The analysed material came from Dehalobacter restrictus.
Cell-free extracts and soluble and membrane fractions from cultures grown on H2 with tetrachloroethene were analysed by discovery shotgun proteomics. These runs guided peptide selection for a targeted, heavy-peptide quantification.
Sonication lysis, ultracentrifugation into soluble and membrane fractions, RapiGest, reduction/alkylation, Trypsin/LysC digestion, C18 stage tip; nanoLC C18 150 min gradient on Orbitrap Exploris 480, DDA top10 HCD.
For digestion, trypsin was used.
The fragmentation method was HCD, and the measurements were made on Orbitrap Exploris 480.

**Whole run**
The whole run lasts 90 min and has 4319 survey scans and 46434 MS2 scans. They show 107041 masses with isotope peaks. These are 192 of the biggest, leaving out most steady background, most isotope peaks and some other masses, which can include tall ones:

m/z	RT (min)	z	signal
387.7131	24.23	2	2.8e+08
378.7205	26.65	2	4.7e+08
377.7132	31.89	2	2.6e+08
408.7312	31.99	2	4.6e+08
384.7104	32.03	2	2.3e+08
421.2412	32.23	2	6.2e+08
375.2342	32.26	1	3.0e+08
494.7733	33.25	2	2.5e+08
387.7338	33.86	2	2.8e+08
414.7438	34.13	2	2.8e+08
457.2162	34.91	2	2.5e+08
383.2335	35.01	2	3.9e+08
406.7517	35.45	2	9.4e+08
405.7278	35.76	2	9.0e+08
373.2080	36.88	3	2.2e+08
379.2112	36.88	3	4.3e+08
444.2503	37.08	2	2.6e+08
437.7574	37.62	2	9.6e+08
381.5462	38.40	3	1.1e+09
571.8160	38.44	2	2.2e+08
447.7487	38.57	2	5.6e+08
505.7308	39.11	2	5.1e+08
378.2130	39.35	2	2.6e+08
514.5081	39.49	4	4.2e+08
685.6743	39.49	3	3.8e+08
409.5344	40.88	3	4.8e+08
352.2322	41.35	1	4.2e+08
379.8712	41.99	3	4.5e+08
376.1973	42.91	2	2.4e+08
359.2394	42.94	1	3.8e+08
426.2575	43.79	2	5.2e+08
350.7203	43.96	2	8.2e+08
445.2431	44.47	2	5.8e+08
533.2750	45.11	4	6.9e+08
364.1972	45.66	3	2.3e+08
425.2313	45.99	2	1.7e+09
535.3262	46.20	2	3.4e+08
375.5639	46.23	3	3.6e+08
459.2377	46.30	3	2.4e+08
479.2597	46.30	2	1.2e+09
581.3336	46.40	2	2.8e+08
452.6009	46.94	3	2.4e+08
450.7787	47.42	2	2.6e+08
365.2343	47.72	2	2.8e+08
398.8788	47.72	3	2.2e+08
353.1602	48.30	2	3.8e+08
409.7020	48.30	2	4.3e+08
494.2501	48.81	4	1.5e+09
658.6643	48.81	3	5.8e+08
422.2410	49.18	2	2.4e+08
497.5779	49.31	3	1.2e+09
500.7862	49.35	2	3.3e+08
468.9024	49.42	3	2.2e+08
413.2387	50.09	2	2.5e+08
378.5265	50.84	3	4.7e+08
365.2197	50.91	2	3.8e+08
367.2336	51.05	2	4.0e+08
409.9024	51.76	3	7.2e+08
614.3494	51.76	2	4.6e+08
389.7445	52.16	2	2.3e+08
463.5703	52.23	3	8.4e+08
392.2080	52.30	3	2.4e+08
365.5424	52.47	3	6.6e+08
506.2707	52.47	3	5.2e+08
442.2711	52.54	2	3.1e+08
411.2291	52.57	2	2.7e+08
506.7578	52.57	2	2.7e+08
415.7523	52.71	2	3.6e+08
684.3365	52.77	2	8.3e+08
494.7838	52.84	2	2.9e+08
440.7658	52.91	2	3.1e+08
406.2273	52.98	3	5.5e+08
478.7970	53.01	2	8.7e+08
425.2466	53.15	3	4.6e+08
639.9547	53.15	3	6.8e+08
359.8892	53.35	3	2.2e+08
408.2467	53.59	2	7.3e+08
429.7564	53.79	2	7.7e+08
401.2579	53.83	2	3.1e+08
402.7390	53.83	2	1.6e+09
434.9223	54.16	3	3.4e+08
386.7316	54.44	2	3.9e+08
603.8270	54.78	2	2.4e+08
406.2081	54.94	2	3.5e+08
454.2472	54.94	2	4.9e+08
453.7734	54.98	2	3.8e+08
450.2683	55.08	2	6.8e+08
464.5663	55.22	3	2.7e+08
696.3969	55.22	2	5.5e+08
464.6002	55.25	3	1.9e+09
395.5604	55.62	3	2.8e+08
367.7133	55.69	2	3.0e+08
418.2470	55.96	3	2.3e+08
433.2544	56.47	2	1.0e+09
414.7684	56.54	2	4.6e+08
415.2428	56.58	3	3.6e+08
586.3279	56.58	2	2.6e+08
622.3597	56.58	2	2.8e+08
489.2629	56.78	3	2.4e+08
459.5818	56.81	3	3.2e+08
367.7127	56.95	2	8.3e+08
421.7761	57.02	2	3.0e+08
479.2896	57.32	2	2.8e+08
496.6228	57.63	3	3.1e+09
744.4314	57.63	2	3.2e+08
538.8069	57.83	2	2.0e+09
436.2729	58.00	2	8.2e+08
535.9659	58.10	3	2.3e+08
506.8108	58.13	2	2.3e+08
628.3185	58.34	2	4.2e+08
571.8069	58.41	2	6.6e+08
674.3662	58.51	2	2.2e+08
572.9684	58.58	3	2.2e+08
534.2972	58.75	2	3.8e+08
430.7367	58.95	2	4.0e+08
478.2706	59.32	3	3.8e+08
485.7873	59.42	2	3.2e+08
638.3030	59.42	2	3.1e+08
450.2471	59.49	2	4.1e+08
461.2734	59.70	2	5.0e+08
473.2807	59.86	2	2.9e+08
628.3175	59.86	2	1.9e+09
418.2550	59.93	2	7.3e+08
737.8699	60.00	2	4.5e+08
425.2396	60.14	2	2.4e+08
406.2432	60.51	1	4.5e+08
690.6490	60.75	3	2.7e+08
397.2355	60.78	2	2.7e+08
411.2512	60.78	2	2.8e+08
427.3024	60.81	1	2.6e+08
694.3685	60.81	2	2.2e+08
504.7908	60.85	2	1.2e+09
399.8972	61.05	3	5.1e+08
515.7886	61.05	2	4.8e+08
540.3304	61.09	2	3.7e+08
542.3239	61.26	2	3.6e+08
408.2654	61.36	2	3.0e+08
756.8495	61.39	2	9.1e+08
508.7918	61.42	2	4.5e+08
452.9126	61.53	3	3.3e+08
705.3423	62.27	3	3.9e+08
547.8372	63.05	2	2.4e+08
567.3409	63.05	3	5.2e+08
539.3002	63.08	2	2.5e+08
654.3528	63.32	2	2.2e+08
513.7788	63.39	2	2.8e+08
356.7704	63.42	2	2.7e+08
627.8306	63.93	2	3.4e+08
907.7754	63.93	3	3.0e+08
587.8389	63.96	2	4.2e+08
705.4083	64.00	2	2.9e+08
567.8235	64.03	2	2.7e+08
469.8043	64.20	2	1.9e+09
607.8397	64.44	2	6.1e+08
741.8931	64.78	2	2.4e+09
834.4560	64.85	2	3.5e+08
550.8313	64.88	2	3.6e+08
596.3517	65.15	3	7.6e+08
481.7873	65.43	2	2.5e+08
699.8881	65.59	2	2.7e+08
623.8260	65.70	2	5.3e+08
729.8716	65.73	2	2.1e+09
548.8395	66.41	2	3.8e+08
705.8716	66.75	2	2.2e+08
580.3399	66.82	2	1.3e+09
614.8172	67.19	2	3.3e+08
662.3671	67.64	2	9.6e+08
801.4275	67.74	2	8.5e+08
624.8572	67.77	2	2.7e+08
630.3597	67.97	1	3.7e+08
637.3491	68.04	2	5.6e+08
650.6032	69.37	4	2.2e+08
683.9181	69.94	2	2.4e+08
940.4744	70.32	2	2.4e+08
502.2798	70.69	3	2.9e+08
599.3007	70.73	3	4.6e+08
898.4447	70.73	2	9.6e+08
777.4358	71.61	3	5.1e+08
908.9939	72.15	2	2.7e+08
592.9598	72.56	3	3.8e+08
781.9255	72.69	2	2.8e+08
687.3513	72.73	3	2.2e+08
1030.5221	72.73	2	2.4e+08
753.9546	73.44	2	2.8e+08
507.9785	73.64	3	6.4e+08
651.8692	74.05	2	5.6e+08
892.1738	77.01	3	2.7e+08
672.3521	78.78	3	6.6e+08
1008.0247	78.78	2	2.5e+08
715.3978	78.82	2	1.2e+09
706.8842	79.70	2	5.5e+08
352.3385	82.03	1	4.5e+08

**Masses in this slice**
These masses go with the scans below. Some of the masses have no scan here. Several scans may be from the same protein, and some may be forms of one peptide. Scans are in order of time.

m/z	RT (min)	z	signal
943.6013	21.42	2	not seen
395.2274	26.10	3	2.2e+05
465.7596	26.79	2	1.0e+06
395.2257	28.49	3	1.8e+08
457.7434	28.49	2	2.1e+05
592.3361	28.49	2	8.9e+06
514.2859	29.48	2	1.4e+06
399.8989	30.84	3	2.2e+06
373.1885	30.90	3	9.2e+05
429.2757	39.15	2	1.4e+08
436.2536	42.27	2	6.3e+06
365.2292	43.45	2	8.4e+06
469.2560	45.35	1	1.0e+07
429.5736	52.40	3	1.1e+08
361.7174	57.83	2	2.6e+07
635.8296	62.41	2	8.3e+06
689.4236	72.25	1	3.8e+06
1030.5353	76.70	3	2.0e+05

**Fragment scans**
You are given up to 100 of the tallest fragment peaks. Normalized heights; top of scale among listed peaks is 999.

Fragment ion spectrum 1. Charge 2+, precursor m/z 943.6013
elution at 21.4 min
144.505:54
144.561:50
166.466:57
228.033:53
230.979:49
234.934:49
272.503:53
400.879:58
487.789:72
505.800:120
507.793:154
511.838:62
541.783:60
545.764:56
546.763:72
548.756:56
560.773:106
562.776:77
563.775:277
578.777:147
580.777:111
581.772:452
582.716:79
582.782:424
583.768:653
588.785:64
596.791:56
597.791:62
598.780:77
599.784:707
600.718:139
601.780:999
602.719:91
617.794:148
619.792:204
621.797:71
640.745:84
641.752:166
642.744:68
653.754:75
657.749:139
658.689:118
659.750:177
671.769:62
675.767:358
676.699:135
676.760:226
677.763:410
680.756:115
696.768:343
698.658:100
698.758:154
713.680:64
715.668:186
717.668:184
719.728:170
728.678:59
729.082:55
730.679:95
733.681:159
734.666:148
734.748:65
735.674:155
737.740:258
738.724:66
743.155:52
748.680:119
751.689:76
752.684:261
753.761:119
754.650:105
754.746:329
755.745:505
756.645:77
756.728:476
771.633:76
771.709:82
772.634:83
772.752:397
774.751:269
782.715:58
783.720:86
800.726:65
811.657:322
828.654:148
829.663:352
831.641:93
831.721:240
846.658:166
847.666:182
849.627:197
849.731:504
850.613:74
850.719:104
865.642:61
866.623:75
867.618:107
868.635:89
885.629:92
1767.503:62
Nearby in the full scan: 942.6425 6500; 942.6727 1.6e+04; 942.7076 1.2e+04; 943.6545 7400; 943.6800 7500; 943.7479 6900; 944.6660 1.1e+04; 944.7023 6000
Fragment annotation: no assignments
Proposed sequence: none found

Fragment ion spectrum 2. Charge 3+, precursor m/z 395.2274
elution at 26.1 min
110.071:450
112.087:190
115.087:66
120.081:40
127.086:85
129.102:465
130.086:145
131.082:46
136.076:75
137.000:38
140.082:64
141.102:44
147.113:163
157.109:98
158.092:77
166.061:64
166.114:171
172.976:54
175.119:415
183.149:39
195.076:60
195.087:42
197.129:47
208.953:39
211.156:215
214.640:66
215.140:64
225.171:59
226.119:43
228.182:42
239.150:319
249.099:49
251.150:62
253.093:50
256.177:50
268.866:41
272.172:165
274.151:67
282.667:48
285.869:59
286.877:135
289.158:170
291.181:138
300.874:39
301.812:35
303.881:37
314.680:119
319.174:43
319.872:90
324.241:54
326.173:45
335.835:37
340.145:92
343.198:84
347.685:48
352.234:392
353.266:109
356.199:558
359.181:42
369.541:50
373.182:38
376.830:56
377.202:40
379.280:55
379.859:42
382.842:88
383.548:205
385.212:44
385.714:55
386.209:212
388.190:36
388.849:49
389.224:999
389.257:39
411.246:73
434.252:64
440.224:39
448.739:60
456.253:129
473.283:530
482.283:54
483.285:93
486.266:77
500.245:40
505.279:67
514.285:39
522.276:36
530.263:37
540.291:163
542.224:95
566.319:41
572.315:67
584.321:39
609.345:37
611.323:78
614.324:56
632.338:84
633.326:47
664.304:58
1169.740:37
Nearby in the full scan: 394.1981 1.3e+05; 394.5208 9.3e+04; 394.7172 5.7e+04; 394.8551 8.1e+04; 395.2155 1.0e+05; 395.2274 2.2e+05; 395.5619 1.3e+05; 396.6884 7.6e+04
Fragment annotation: 175.119 [y1], 272.172 [y2], 214.640 [y3^2], 314.680 [y5^2], 514.285 [y9^2], 505.279 [b9^2], 157.109 [y1-18], 158.092 [y1-17], 411.246 [y3-17], 540.291 [y4-17], 611.323 [y5-17], 356.199 [y6-18^2], 448.739 [y8-18^2], 127.086 [b2-17^2], 609.345 [b6-18], 389.224 [parent-18^3], 112.087 [imm(R-17)]
Proposed sequence: RIQGTAERPR
Chance of being right: 99%
Competing matches: none

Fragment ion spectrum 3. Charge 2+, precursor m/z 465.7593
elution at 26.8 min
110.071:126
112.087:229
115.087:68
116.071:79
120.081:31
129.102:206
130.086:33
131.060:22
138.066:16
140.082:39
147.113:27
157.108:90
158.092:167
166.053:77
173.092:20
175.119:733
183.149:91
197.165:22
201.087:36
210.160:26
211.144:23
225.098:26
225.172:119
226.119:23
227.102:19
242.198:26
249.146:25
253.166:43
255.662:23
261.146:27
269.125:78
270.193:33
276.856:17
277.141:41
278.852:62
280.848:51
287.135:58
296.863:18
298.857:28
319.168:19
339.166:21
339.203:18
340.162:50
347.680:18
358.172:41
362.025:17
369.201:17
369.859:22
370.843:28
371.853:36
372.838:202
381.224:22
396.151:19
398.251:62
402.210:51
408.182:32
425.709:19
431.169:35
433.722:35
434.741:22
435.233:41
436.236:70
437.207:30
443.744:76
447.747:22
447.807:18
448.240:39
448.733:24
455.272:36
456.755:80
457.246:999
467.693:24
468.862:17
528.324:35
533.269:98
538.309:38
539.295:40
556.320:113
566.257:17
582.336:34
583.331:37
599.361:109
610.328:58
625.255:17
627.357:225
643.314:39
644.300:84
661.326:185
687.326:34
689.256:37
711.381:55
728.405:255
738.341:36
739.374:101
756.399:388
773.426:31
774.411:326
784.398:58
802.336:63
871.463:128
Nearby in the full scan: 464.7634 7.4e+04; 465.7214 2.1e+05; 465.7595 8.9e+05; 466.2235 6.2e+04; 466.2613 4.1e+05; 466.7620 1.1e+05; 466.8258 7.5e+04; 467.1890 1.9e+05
Fragment annotation: 175.119 [y1], 533.269 [y5], 661.326 [y6], 774.411 [y7], 270.193 [b2], 398.251 [b3], 455.272 [b4], 556.320 [b5], 627.357 [b6], 756.399 [b7], 157.108 [y1-18], 158.092 [y1-17], 287.135 [y2-17], 358.172 [y3-17], 643.314 [y6-18], 644.300 [y6-17], 253.166 [b2-17], 381.224 [b3-17], 538.309 [b5-18], 539.295 [b5-17], 610.328 [b6-17], 739.374 [b7-17], 242.198 [a2], 528.324 [a5], 599.361 [a6], 728.405 [a7], 456.755 [parent-18^2], 457.246 [parent-17^2], 173.092 [int TA], 201.087 [int AE], 112.087 [imm(R-17)]
Proposed sequence: RIQGTAER
Chance of being right: 99%
Competing matches: none

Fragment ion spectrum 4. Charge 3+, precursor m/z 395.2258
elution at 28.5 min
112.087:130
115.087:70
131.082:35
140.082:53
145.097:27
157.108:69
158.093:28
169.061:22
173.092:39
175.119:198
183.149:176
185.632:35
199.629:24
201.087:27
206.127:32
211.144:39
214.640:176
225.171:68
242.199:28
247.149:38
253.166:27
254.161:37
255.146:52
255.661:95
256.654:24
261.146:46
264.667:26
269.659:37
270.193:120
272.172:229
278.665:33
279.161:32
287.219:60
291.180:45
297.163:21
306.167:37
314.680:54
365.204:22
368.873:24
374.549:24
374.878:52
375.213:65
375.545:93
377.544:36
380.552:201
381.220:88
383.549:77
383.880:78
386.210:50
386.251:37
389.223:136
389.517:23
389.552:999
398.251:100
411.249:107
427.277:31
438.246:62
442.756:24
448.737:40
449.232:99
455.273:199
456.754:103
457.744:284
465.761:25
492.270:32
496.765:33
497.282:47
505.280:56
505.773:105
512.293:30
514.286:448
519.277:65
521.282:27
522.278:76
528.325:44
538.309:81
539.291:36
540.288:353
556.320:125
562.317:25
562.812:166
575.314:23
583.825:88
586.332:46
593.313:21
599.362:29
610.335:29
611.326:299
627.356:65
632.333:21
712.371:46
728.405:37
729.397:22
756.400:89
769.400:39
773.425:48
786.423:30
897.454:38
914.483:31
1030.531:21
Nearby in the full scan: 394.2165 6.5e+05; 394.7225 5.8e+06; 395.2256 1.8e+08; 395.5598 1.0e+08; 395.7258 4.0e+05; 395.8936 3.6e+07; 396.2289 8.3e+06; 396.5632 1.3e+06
The same precursor as scan 2, but 2 min later. Recurring here: that scan's b9^2, y1, y2, y3^2, y5^2 and y9^2.
Fragment annotation: 175.119 [y1], 272.172 [y2], 214.640 [y3^2], 279.161 [y4^2], 314.680 [y5^2], 729.397 [y6], 365.204 [y6^2], 786.423 [y7], 914.483 [y8], 457.744 [y8^2], 514.286 [y9^2], 270.193 [b2], 398.251 [b3], 199.629 [b3^2], 455.273 [b4], 556.320 [b5], 278.665 [b5^2], 627.356 [b6], 756.400 [b7], 456.754 [b8^2], 505.280 [b9^2], 157.108 [y1-18], 158.093 [y1-17], 254.161 [y2-18], 255.146 [y2-17], 411.249 [y3-17], 206.127 [y3-17^2], 540.288 [y4-17], 611.326 [y5-17], 306.167 [y5-17^2], 712.371 [y6-17], 769.400 [y7-17], 897.454 [y8-17], 448.737 [y8-18^2], 449.232 [y8-17^2], 505.773 [y9-17^2], 253.166 [b2-17], 438.246 [b4-17], 538.309 [b5-18], 539.291 [b5-17], 269.659 [b5-18^2], 610.335 [b6-17], 496.765 [b9-17^2], 242.199 [a2], 427.277 [a4], 528.325 [a5], 599.362 [a6], 728.405 [a7], 389.223 [parent-18^3], 389.552 [parent-17^3], 145.097 [int TA-28], 173.092 [int TA], 201.087 [int AE], 112.087 [imm(R-17)]
Proposed sequence: RIQGTAERPR
Chance of being right: 99%
Competing matches: none

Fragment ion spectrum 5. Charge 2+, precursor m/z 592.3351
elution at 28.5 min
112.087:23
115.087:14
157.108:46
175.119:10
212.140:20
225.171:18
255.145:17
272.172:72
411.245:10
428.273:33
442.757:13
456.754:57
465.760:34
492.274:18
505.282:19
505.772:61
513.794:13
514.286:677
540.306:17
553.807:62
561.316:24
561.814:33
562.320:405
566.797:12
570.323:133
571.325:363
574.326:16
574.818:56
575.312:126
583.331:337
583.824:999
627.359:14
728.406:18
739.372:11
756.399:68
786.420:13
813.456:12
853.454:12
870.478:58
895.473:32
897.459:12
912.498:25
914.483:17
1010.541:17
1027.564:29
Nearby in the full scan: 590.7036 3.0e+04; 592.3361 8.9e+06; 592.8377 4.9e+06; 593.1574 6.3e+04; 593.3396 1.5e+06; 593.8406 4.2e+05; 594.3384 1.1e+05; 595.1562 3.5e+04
The same neutral mass as scan 4, in a different charge state and at about the same time. The peaks in common include that scan's b7, b8^2, b9^2, y1, y2, y7, y8 and y9^2.
Fragment annotation: 175.119 [y1], 272.172 [y2], 428.273 [y3], 786.420 [y7], 914.483 [y8], 1027.564 [y9], 514.286 [y9^2], 627.359 [b6], 756.399 [b7], 912.498 [b8], 456.754 [b8^2], 505.282 [b9^2], 157.108 [y1-18], 255.145 [y2-17], 411.245 [y3-17], 897.459 [y8-17], 1010.541 [y9-17], 505.772 [y9-17^2], 739.372 [b7-17], 895.473 [b8-17], 728.406 [a7], 583.331 [parent-18^2], 583.824 [parent-17^2], 112.087 [imm(R-17)]
Proposed sequence: RIQGTAERPR
Chance of being right: 99%
Competing matches: none

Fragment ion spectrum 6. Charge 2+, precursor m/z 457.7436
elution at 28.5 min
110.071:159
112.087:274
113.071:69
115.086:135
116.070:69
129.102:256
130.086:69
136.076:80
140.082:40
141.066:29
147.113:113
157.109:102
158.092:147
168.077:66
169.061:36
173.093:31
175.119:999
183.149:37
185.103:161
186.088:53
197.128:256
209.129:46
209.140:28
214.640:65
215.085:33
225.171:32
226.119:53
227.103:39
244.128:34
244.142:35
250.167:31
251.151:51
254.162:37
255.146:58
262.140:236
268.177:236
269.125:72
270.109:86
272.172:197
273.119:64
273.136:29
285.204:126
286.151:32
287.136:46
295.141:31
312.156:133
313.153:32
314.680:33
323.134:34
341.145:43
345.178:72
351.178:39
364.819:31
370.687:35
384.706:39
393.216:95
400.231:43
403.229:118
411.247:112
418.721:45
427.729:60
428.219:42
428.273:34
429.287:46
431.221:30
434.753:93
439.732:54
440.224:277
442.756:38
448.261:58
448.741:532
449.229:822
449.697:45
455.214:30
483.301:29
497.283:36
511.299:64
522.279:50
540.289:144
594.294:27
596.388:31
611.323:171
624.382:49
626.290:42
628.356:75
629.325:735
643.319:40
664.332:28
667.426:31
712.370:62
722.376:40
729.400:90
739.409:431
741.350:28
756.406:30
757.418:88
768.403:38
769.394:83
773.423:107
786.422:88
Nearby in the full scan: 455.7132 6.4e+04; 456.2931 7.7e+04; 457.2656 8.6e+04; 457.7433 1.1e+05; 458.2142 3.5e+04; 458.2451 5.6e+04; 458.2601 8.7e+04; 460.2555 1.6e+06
Compared with scan 4, the neutral mass is about 269.18 Da lighter. The two peak together, so the shorter may have broken off the longer in the ion source. The peaks in common include that scan's y1, y2, y5^2, y6 and y7. Shifted by that mass, divided by the ion's charge: that scan's b4 to 186.088 (b2 here), b5 to 287.136 (b3 here), b9^2 to 370.687 (b7^2 here).
Fragment annotation: 175.119 [y1], 272.172 [y2], 428.273 [y3], 628.356 [y5], 314.680 [y5^2], 729.400 [y6], 786.422 [y7], 186.088 [b2], 287.136 [b3], 643.319 [b6], 370.687 [b7^2], 157.109 [y1-18], 254.162 [y2-18], 255.146 [y2-17], 411.247 [y3-17], 540.289 [y4-17], 611.323 [y5-17], 712.370 [y6-17], 769.394 [y7-17], 384.706 [y7-18^2], 168.077 [b2-18], 169.061 [b2-17], 269.125 [b3-18], 270.109 [b3-17], 341.145 [b4-17], 626.290 [b6-17], 313.153 [b6-18^2], 158.092 [a2], 448.741 [parent-18^2], 449.229 [parent-17^2], 173.093 [int TA], 286.151 [int ER], 112.087 [imm(R-17)]
Proposed sequence: QGTAERPR
Chance of being right: 99%
Competing matches: none

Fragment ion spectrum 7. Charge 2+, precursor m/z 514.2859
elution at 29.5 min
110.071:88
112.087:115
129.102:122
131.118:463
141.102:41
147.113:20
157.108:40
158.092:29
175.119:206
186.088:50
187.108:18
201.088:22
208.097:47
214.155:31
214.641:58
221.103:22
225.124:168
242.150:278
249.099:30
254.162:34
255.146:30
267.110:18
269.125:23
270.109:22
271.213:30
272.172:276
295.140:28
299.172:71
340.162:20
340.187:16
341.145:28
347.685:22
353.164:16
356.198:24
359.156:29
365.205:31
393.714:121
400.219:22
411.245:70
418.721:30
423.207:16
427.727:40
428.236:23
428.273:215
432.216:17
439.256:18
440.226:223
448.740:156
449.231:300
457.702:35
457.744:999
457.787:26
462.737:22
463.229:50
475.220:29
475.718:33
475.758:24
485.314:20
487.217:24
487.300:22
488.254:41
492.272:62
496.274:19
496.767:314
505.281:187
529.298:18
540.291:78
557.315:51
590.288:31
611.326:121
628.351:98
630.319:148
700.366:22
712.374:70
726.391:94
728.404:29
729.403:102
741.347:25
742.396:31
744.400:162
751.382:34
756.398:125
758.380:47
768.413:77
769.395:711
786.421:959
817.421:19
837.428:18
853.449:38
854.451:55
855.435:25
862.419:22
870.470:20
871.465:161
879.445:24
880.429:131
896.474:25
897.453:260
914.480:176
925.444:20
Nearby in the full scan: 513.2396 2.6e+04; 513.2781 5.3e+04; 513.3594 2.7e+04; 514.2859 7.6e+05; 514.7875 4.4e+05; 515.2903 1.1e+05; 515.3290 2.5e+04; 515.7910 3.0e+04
Relative to scan 6, this peptide measures about 113.08 Da heavier. The peaks in common include scan 6's y1, y2, y3, y5, y6 and y7. Shifted by that mass: that scan's b2 to 299.172 (b3 here), b3 to 400.219 (b4 here), b6 to 756.398 (b7 here).
Fragment annotation: 175.119 [y1], 272.172 [y2], 428.273 [y3], 557.315 [y4], 628.351 [y5], 729.403 [y6], 365.205 [y6^2], 786.421 [y7], 393.714 [y7^2], 914.480 [y8], 457.744 [y8^2], 242.150 [b2], 299.172 [b3], 400.219 [b4], 756.398 [b7], 853.449 [b8], 157.108 [y1-18], 158.092 [y1-17], 254.162 [y2-18], 255.146 [y2-17], 411.245 [y3-17], 540.291 [y4-17], 611.326 [y5-17], 712.374 [y6-17], 356.198 [y6-18^2], 768.413 [y7-18], 769.395 [y7-17], 896.474 [y8-18], 897.453 [y8-17], 448.740 [y8-18^2], 449.231 [y8-17^2], 225.124 [b2-17], 418.721 [b8-17^2], 214.155 [a2], 728.404 [a7], 505.281 [parent-18^2], 186.088 [int QG], 201.088 [int AE], 359.156 [int GTAE], 112.087 [imm(R-17)]
Proposed sequence: IQGTAERPR
Chance of being right: 99%
Competing matches: none

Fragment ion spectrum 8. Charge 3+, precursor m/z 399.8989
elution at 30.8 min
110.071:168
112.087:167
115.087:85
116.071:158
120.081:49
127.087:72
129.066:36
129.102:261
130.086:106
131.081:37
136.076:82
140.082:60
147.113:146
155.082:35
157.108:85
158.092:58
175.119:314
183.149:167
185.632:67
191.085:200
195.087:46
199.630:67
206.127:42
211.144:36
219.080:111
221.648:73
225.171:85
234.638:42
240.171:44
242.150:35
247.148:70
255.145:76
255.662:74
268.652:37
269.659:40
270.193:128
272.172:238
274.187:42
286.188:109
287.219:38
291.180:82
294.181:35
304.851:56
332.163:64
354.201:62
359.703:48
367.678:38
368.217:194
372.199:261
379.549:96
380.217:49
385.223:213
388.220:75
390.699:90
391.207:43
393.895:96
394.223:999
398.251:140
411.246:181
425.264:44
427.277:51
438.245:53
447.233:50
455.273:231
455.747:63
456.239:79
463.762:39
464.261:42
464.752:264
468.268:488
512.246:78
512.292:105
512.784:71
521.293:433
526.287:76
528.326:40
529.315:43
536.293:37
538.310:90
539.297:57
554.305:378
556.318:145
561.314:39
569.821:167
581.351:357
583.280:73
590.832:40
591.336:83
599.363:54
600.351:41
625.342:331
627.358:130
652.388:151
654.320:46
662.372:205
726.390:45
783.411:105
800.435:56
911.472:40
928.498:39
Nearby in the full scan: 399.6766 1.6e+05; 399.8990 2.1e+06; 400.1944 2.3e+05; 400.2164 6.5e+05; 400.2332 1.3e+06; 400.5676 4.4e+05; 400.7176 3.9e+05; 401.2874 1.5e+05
Fragment annotation: 175.119 [y1], 272.172 [y2], 221.648 [y3^2], 800.435 [y7], 928.498 [y8], 464.752 [y8^2], 521.293 [y9^2], 270.193 [b2], 398.251 [b3], 199.630 [b3^2], 455.273 [b4], 556.318 [b5], 627.358 [b6], 463.762 [b8^2], 512.292 [b9^2], 157.108 [y1-18], 158.092 [y1-17], 255.145 [y2-17], 425.264 [y3-17], 554.305 [y4-17], 625.342 [y5-17], 726.390 [y6-17], 783.411 [y7-17], 911.472 [y8-17], 455.747 [y8-18^2], 456.239 [y8-17^2], 512.784 [y9-17^2], 127.087 [b2-17^2], 438.245 [b4-17], 538.310 [b5-18], 539.297 [b5-17], 269.659 [b5-18^2], 427.277 [a4], 528.326 [a5], 599.363 [a6], 393.895 [parent-18^3], 394.223 [parent-17^3], 242.150 [int IQ], 112.087 [imm(R-17)], 464.261 [b8^2+i]
Proposed sequence: RIQGTAER[Methyl]PR
Chance of being right: 45%
Competing matches: RIQGTAE[Methyl]RPR (40%)

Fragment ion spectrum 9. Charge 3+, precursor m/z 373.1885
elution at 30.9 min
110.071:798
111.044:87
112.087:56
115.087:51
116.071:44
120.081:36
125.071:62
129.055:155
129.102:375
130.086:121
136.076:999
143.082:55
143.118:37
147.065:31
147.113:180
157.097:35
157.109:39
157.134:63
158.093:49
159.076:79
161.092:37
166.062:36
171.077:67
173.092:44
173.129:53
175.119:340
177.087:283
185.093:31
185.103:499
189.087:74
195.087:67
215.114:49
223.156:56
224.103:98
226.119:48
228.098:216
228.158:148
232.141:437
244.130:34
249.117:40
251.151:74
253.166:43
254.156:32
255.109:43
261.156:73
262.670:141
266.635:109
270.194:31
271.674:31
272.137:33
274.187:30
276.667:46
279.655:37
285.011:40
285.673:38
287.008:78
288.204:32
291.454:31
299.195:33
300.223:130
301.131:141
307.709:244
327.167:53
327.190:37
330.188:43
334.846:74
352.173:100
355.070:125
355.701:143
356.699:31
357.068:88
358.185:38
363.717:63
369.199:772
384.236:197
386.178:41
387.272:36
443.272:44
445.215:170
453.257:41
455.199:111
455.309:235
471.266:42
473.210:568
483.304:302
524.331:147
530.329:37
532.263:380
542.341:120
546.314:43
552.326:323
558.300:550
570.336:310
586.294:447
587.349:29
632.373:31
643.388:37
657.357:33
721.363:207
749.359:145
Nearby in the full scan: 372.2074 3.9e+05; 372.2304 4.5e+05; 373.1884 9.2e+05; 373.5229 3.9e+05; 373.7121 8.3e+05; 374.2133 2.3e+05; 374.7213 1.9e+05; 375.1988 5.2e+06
Fragment annotation: 175.119 [y1], 232.141 [y2], 369.199 [y3], 185.103 [y3^2], 532.263 [y4], 266.635 [y4^2], 334.846 [y9^3], 272.137 [b2], 386.178 [b4], 473.210 [b5], 586.294 [b6], 749.359 [b7], 157.109 [y1-18], 158.093 [y1-17], 215.114 [y2-17], 352.173 [y3-17], 255.109 [b2-17], 455.199 [b5-18], 358.185 [a4], 445.215 [a5], 558.300 [a6], 721.363 [a7], 195.087 [int HG], 301.131 [int YH], 110.071 [imm(H)], 112.087 [imm(R-17)], 136.076 [imm(Y)]
Proposed sequence: DRGGSLYHGR
Chance of being right: 99%
Competing matches: none

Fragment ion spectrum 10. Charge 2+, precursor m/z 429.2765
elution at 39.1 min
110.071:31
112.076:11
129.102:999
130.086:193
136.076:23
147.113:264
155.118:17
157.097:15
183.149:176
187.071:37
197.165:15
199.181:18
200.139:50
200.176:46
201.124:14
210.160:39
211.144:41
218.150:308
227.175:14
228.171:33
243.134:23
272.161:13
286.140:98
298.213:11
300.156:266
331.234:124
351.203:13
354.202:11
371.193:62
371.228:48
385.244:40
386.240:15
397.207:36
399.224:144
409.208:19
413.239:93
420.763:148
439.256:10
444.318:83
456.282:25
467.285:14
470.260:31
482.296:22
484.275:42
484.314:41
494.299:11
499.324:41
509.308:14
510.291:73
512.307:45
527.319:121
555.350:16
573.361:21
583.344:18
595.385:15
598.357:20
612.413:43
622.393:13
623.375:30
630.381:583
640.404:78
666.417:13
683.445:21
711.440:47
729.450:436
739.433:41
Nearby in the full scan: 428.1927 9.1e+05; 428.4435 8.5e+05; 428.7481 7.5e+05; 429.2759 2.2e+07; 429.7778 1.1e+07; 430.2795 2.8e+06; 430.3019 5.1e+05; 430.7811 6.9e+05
Fragment annotation: 147.113 [y1], 218.150 [y2], 331.234 [y3], 444.318 [y4], 573.361 [y5], 630.381 [y6], 729.450 [y7], 228.171 [b2], 527.319 [b5], 640.404 [b6], 711.440 [b7], 129.102 [y1-18], 130.086 [y1-17], 200.139 [y2-18], 201.124 [y2-17], 555.350 [y5-18], 210.160 [b2-18], 211.144 [b2-17], 397.207 [b4-17], 509.308 [b5-18], 510.291 [b5-17], 622.393 [b6-18], 623.375 [b6-17], 200.176 [a2], 499.324 [a5], 683.445 [a7], 420.763 [parent-17^2], 157.097 [int VG], 187.071 [int GE], 199.181 [int LI-28], 227.175 [int LI], 243.134 [int EL], 286.140 [int VGE], 298.213 [int LIA], 300.156 [int GEL], 399.224 [int VGEL], 413.239 [int GELI]
Proposed sequence: KVGELIAK
Chance of being right: 99%
Competing matches: none

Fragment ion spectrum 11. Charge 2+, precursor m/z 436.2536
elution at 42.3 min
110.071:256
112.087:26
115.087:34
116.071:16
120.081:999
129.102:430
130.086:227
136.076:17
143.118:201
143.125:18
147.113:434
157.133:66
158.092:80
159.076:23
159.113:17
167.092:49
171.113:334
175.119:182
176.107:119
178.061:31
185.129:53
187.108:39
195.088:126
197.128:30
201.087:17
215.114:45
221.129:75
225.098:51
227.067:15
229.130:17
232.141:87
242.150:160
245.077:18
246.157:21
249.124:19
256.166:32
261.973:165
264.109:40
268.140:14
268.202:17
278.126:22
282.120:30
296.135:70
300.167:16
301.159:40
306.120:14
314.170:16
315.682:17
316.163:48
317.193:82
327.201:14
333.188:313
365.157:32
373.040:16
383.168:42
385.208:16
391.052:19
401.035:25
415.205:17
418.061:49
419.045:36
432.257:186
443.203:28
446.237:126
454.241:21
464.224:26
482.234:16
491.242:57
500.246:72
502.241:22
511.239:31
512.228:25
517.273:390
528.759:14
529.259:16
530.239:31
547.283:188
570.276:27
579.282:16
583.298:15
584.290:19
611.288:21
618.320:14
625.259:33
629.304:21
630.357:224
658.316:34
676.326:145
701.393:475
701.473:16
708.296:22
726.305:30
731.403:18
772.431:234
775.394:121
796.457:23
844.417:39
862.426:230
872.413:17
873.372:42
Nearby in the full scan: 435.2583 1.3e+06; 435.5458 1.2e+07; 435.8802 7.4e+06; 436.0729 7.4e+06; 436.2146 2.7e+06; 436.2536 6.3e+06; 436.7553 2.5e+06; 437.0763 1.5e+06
Fragment annotation: 175.119 [y1], 246.157 [y2], 317.193 [y3], 446.237 [y4], 517.273 [y5], 630.357 [y6], 315.682 [y6^2], 701.393 [y7], 772.431 [y8], 171.113 [b2], 242.150 [b3], 158.092 [y1-17], 229.130 [y2-17], 300.167 [y3-17], 500.246 [y5-17], 143.118 [a2], 256.166 [int AAL], 314.170 [int LAE], 327.201 [int AALA], 385.208 [int ALAE], 112.087 [imm(R-17)]
Proposed sequence: VAALAEAAR
Chance of being right: 99%
Competing matches: none

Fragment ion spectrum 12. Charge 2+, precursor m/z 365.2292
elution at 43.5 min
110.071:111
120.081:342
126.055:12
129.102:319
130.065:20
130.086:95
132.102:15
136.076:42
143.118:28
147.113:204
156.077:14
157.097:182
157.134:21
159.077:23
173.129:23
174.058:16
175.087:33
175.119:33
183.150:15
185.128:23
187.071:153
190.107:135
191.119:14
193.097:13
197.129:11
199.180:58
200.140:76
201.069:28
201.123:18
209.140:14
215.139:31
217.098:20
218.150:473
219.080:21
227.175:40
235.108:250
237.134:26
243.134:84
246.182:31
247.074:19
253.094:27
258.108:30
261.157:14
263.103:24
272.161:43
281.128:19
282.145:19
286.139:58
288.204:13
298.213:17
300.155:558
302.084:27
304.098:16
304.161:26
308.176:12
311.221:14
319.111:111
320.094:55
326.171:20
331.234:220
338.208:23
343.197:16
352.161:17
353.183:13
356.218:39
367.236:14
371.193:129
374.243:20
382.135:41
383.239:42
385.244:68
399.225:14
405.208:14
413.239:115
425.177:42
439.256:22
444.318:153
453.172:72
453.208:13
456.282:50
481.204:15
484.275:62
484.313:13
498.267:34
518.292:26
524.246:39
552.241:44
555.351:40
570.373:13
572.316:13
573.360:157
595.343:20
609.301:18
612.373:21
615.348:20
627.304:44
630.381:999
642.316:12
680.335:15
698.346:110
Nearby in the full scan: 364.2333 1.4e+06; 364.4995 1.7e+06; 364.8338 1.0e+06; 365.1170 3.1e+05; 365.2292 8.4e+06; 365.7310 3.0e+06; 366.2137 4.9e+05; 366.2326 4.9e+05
Relative to scan 10, this peptide measures about 128.09 Da lighter. Shared peaks include that scan's y1, y2, y3, y4, y5 and y6. Shifted by that mass: that scan's b5 to 399.225 (b4 here).
Fragment annotation: 147.113 [y1], 218.150 [y2], 331.234 [y3], 444.318 [y4], 573.360 [y5], 630.381 [y6], 157.097 [b2], 286.139 [b3], 399.225 [b4], 130.086 [y1-17], 200.140 [y2-18], 201.123 [y2-17], 555.351 [y5-18], 612.373 [y6-18], 129.102 [a2], 157.134 [int IA-28], 159.077 [int GE-28], 185.128 [int IA], 187.071 [int GE], 199.180 [int LI-28], 215.139 [int EL-28], 227.175 [int LI], 243.134 [int EL], 282.145 [int GEL-18], 298.213 [int LIA], 300.155 [int GEL], 338.208 [int ELI-18], 356.218 [int ELI], 413.239 [int GELI]
Proposed sequence: VGELIAK
Chance of being right: 98%
Competing matches: none

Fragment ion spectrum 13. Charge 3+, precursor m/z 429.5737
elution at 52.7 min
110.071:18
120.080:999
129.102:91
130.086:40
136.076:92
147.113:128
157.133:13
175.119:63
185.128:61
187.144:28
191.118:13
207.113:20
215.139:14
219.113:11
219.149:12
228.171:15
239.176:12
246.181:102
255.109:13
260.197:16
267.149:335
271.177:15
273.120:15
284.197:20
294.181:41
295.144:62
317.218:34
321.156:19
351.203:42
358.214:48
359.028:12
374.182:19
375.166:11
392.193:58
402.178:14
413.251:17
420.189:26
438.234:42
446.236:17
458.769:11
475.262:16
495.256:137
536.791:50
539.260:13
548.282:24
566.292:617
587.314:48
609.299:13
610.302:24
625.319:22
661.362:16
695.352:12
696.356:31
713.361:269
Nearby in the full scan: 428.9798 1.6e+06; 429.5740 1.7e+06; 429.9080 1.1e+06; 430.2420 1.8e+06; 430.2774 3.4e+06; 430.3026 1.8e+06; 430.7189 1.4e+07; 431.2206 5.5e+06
Fragment annotation: no assignments
Proposed sequence: no reliable match

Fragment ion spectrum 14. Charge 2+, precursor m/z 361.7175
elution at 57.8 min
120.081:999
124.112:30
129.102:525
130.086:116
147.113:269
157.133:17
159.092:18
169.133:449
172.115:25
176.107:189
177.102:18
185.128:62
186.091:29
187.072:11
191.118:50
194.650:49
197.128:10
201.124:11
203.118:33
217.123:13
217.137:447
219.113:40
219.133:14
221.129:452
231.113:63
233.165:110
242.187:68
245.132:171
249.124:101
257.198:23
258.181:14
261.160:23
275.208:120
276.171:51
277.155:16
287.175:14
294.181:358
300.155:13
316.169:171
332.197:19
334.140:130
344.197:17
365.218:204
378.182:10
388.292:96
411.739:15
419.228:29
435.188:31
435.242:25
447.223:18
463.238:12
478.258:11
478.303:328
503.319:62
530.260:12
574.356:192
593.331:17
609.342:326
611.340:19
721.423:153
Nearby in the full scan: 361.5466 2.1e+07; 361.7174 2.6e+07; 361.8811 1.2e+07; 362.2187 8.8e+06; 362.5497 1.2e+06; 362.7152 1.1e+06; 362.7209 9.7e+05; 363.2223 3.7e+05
Fragment annotation: no assignments
Proposed sequence: no reliable match

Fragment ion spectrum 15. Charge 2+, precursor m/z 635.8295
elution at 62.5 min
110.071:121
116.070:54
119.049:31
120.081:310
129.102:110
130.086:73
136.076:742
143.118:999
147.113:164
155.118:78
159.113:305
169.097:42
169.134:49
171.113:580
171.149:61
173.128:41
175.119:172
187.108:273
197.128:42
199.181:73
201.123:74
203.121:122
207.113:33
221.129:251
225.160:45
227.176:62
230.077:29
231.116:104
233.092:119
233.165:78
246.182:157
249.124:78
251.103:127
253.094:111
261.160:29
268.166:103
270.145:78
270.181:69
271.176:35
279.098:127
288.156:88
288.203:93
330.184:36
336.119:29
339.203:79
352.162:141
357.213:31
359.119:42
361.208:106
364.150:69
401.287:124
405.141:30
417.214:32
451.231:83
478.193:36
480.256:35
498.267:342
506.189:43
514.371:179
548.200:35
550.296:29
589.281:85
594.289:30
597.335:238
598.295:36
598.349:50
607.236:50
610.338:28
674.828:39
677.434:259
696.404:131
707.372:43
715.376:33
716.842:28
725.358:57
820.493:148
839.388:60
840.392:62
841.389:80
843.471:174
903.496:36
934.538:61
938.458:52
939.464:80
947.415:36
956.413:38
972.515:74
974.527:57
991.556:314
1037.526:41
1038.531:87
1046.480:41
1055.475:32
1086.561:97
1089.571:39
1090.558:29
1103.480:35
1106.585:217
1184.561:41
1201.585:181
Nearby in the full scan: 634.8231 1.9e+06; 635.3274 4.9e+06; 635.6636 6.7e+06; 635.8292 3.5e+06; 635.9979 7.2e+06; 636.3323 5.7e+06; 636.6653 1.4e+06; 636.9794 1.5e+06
Fragment annotation: no assignments
Proposed sequence: no reliable match
A peptide near this m/z would explain some peaks: AVVSVTFDNEFVVHDVK (3+), giving 147.113 [y1], 171.113 [b2], 246.182 [y2], 270.181 [b3], 357.213 [b4], 361.208 [y3], 498.267 [y4], 597.335 [y5], 696.404 [y6], 843.471 [y7], 972.515 [y8], 1086.561 [y9], 1201.585 [y10]

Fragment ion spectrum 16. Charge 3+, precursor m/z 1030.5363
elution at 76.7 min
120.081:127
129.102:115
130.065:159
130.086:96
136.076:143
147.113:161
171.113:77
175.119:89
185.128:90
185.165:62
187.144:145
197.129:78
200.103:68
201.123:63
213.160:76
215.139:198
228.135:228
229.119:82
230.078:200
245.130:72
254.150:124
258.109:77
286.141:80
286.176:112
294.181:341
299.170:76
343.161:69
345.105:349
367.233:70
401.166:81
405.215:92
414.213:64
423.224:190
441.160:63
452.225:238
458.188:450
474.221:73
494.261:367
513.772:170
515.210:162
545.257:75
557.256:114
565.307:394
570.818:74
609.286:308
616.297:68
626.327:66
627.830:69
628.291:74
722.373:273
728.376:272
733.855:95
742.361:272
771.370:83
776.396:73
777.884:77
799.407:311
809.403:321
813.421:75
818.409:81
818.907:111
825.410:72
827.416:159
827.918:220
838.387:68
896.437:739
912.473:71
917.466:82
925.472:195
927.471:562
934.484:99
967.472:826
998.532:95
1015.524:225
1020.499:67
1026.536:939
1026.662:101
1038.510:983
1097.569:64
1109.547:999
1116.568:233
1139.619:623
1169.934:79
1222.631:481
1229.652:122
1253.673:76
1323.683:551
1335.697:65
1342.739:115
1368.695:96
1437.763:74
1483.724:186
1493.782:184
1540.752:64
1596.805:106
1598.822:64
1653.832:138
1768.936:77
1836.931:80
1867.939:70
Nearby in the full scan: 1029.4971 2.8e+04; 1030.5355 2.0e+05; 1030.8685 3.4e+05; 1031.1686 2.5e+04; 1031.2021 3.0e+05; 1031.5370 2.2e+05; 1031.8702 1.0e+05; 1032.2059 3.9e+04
Fragment annotation: 147.113 [y1], 294.181 [y2], 423.224 [y3], 494.261 [y4], 609.286 [y5], 722.373 [y6], 809.403 [y7], 896.437 [y8], 967.472 [y9], 1038.510 [y10], 1109.547 [y11], 1222.631 [y12], 1323.683 [y13], 1493.782 [y15], 1836.931 [y18], 201.123 [b2], 452.225 [b4], 565.307 [b5], 728.376 [b6], 799.407 [b7], 927.471 [b8], 1026.536 [b9], 513.772 [b9^2], 1139.619 [b10], 1253.673 [b11], 1368.695 [b12], 1483.724 [b13], 742.361 [b13^2], 1596.805 [b14], 1653.832 [b15], 827.416 [b15^2], 1867.939 [b17], 934.484 [b17^2], 1097.569 [b21^2], 129.102 [y1-18], 130.086 [y1-17], 405.215 [y3-18], 1020.499 [y10-18], 733.855 [b13-17^2], 818.409 [b15-18^2], 818.907 [b15-17^2], 925.472 [b17-18^2], 171.113 [int LG], 185.128 [int LA], 185.165 [int VI-28], 187.144 [int IT-28], 197.129 [int IT-18], 200.103 [int AQ], 213.160 [int VI], 215.139 [int IT], 228.135 [int LN], 229.119 [int DL], 230.078 [int ND], 286.141 [int DLG], 286.176 [int TLA], 299.170 [int AQV], 343.161 [int IND], 345.105 [int NDD], 401.166 [int DDLG], 414.213 [int HIY], 458.188 [int INDD], 120.081 [imm(F)], 136.076 [imm(Y)], 827.918 [b15^2+i]
Proposed sequence: SLNHIYAQVINDDLGITLAAASSLDAEFK
Chance of being right: 99%
Competing matches: none

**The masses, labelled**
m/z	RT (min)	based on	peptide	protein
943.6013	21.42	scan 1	unknown	-
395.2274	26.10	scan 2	RIQGTAERPR	rplR
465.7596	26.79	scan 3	RIQGTAER	rplR
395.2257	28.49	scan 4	RIQGTAERPR	rplR
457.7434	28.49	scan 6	QGTAERPR	rplR
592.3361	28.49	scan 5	RIQGTAERPR	rplR
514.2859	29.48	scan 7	IQGTAERPR	rplR
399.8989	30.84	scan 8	RIQGTAER[Methyl]PR (site uncertain)	rplR
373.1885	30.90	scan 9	DRGGSLYHGR	rplR
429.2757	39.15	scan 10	KVGELIAK	rplR
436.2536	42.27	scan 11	VAALAEAAR	rplR
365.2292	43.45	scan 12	VGELIAK	rplR
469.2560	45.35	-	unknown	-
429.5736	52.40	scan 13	unknown	-
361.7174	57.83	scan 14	unknown	-
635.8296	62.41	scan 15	unknown	-
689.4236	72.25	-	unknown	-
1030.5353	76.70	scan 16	SLNHIYAQVINDDLGITLAAASSLDAEFK	rplR

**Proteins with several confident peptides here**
- Scans 2, 3, 4, 5, 6, 7, 8, 9, 10, 11, 12 and 16: 9 peptides of Large ribosomal subunit protein uL18 (rplR, A0A857DGK0). These scans cover residues 21-30, 36-64, 78-85 and 98-116 of its 122 residues.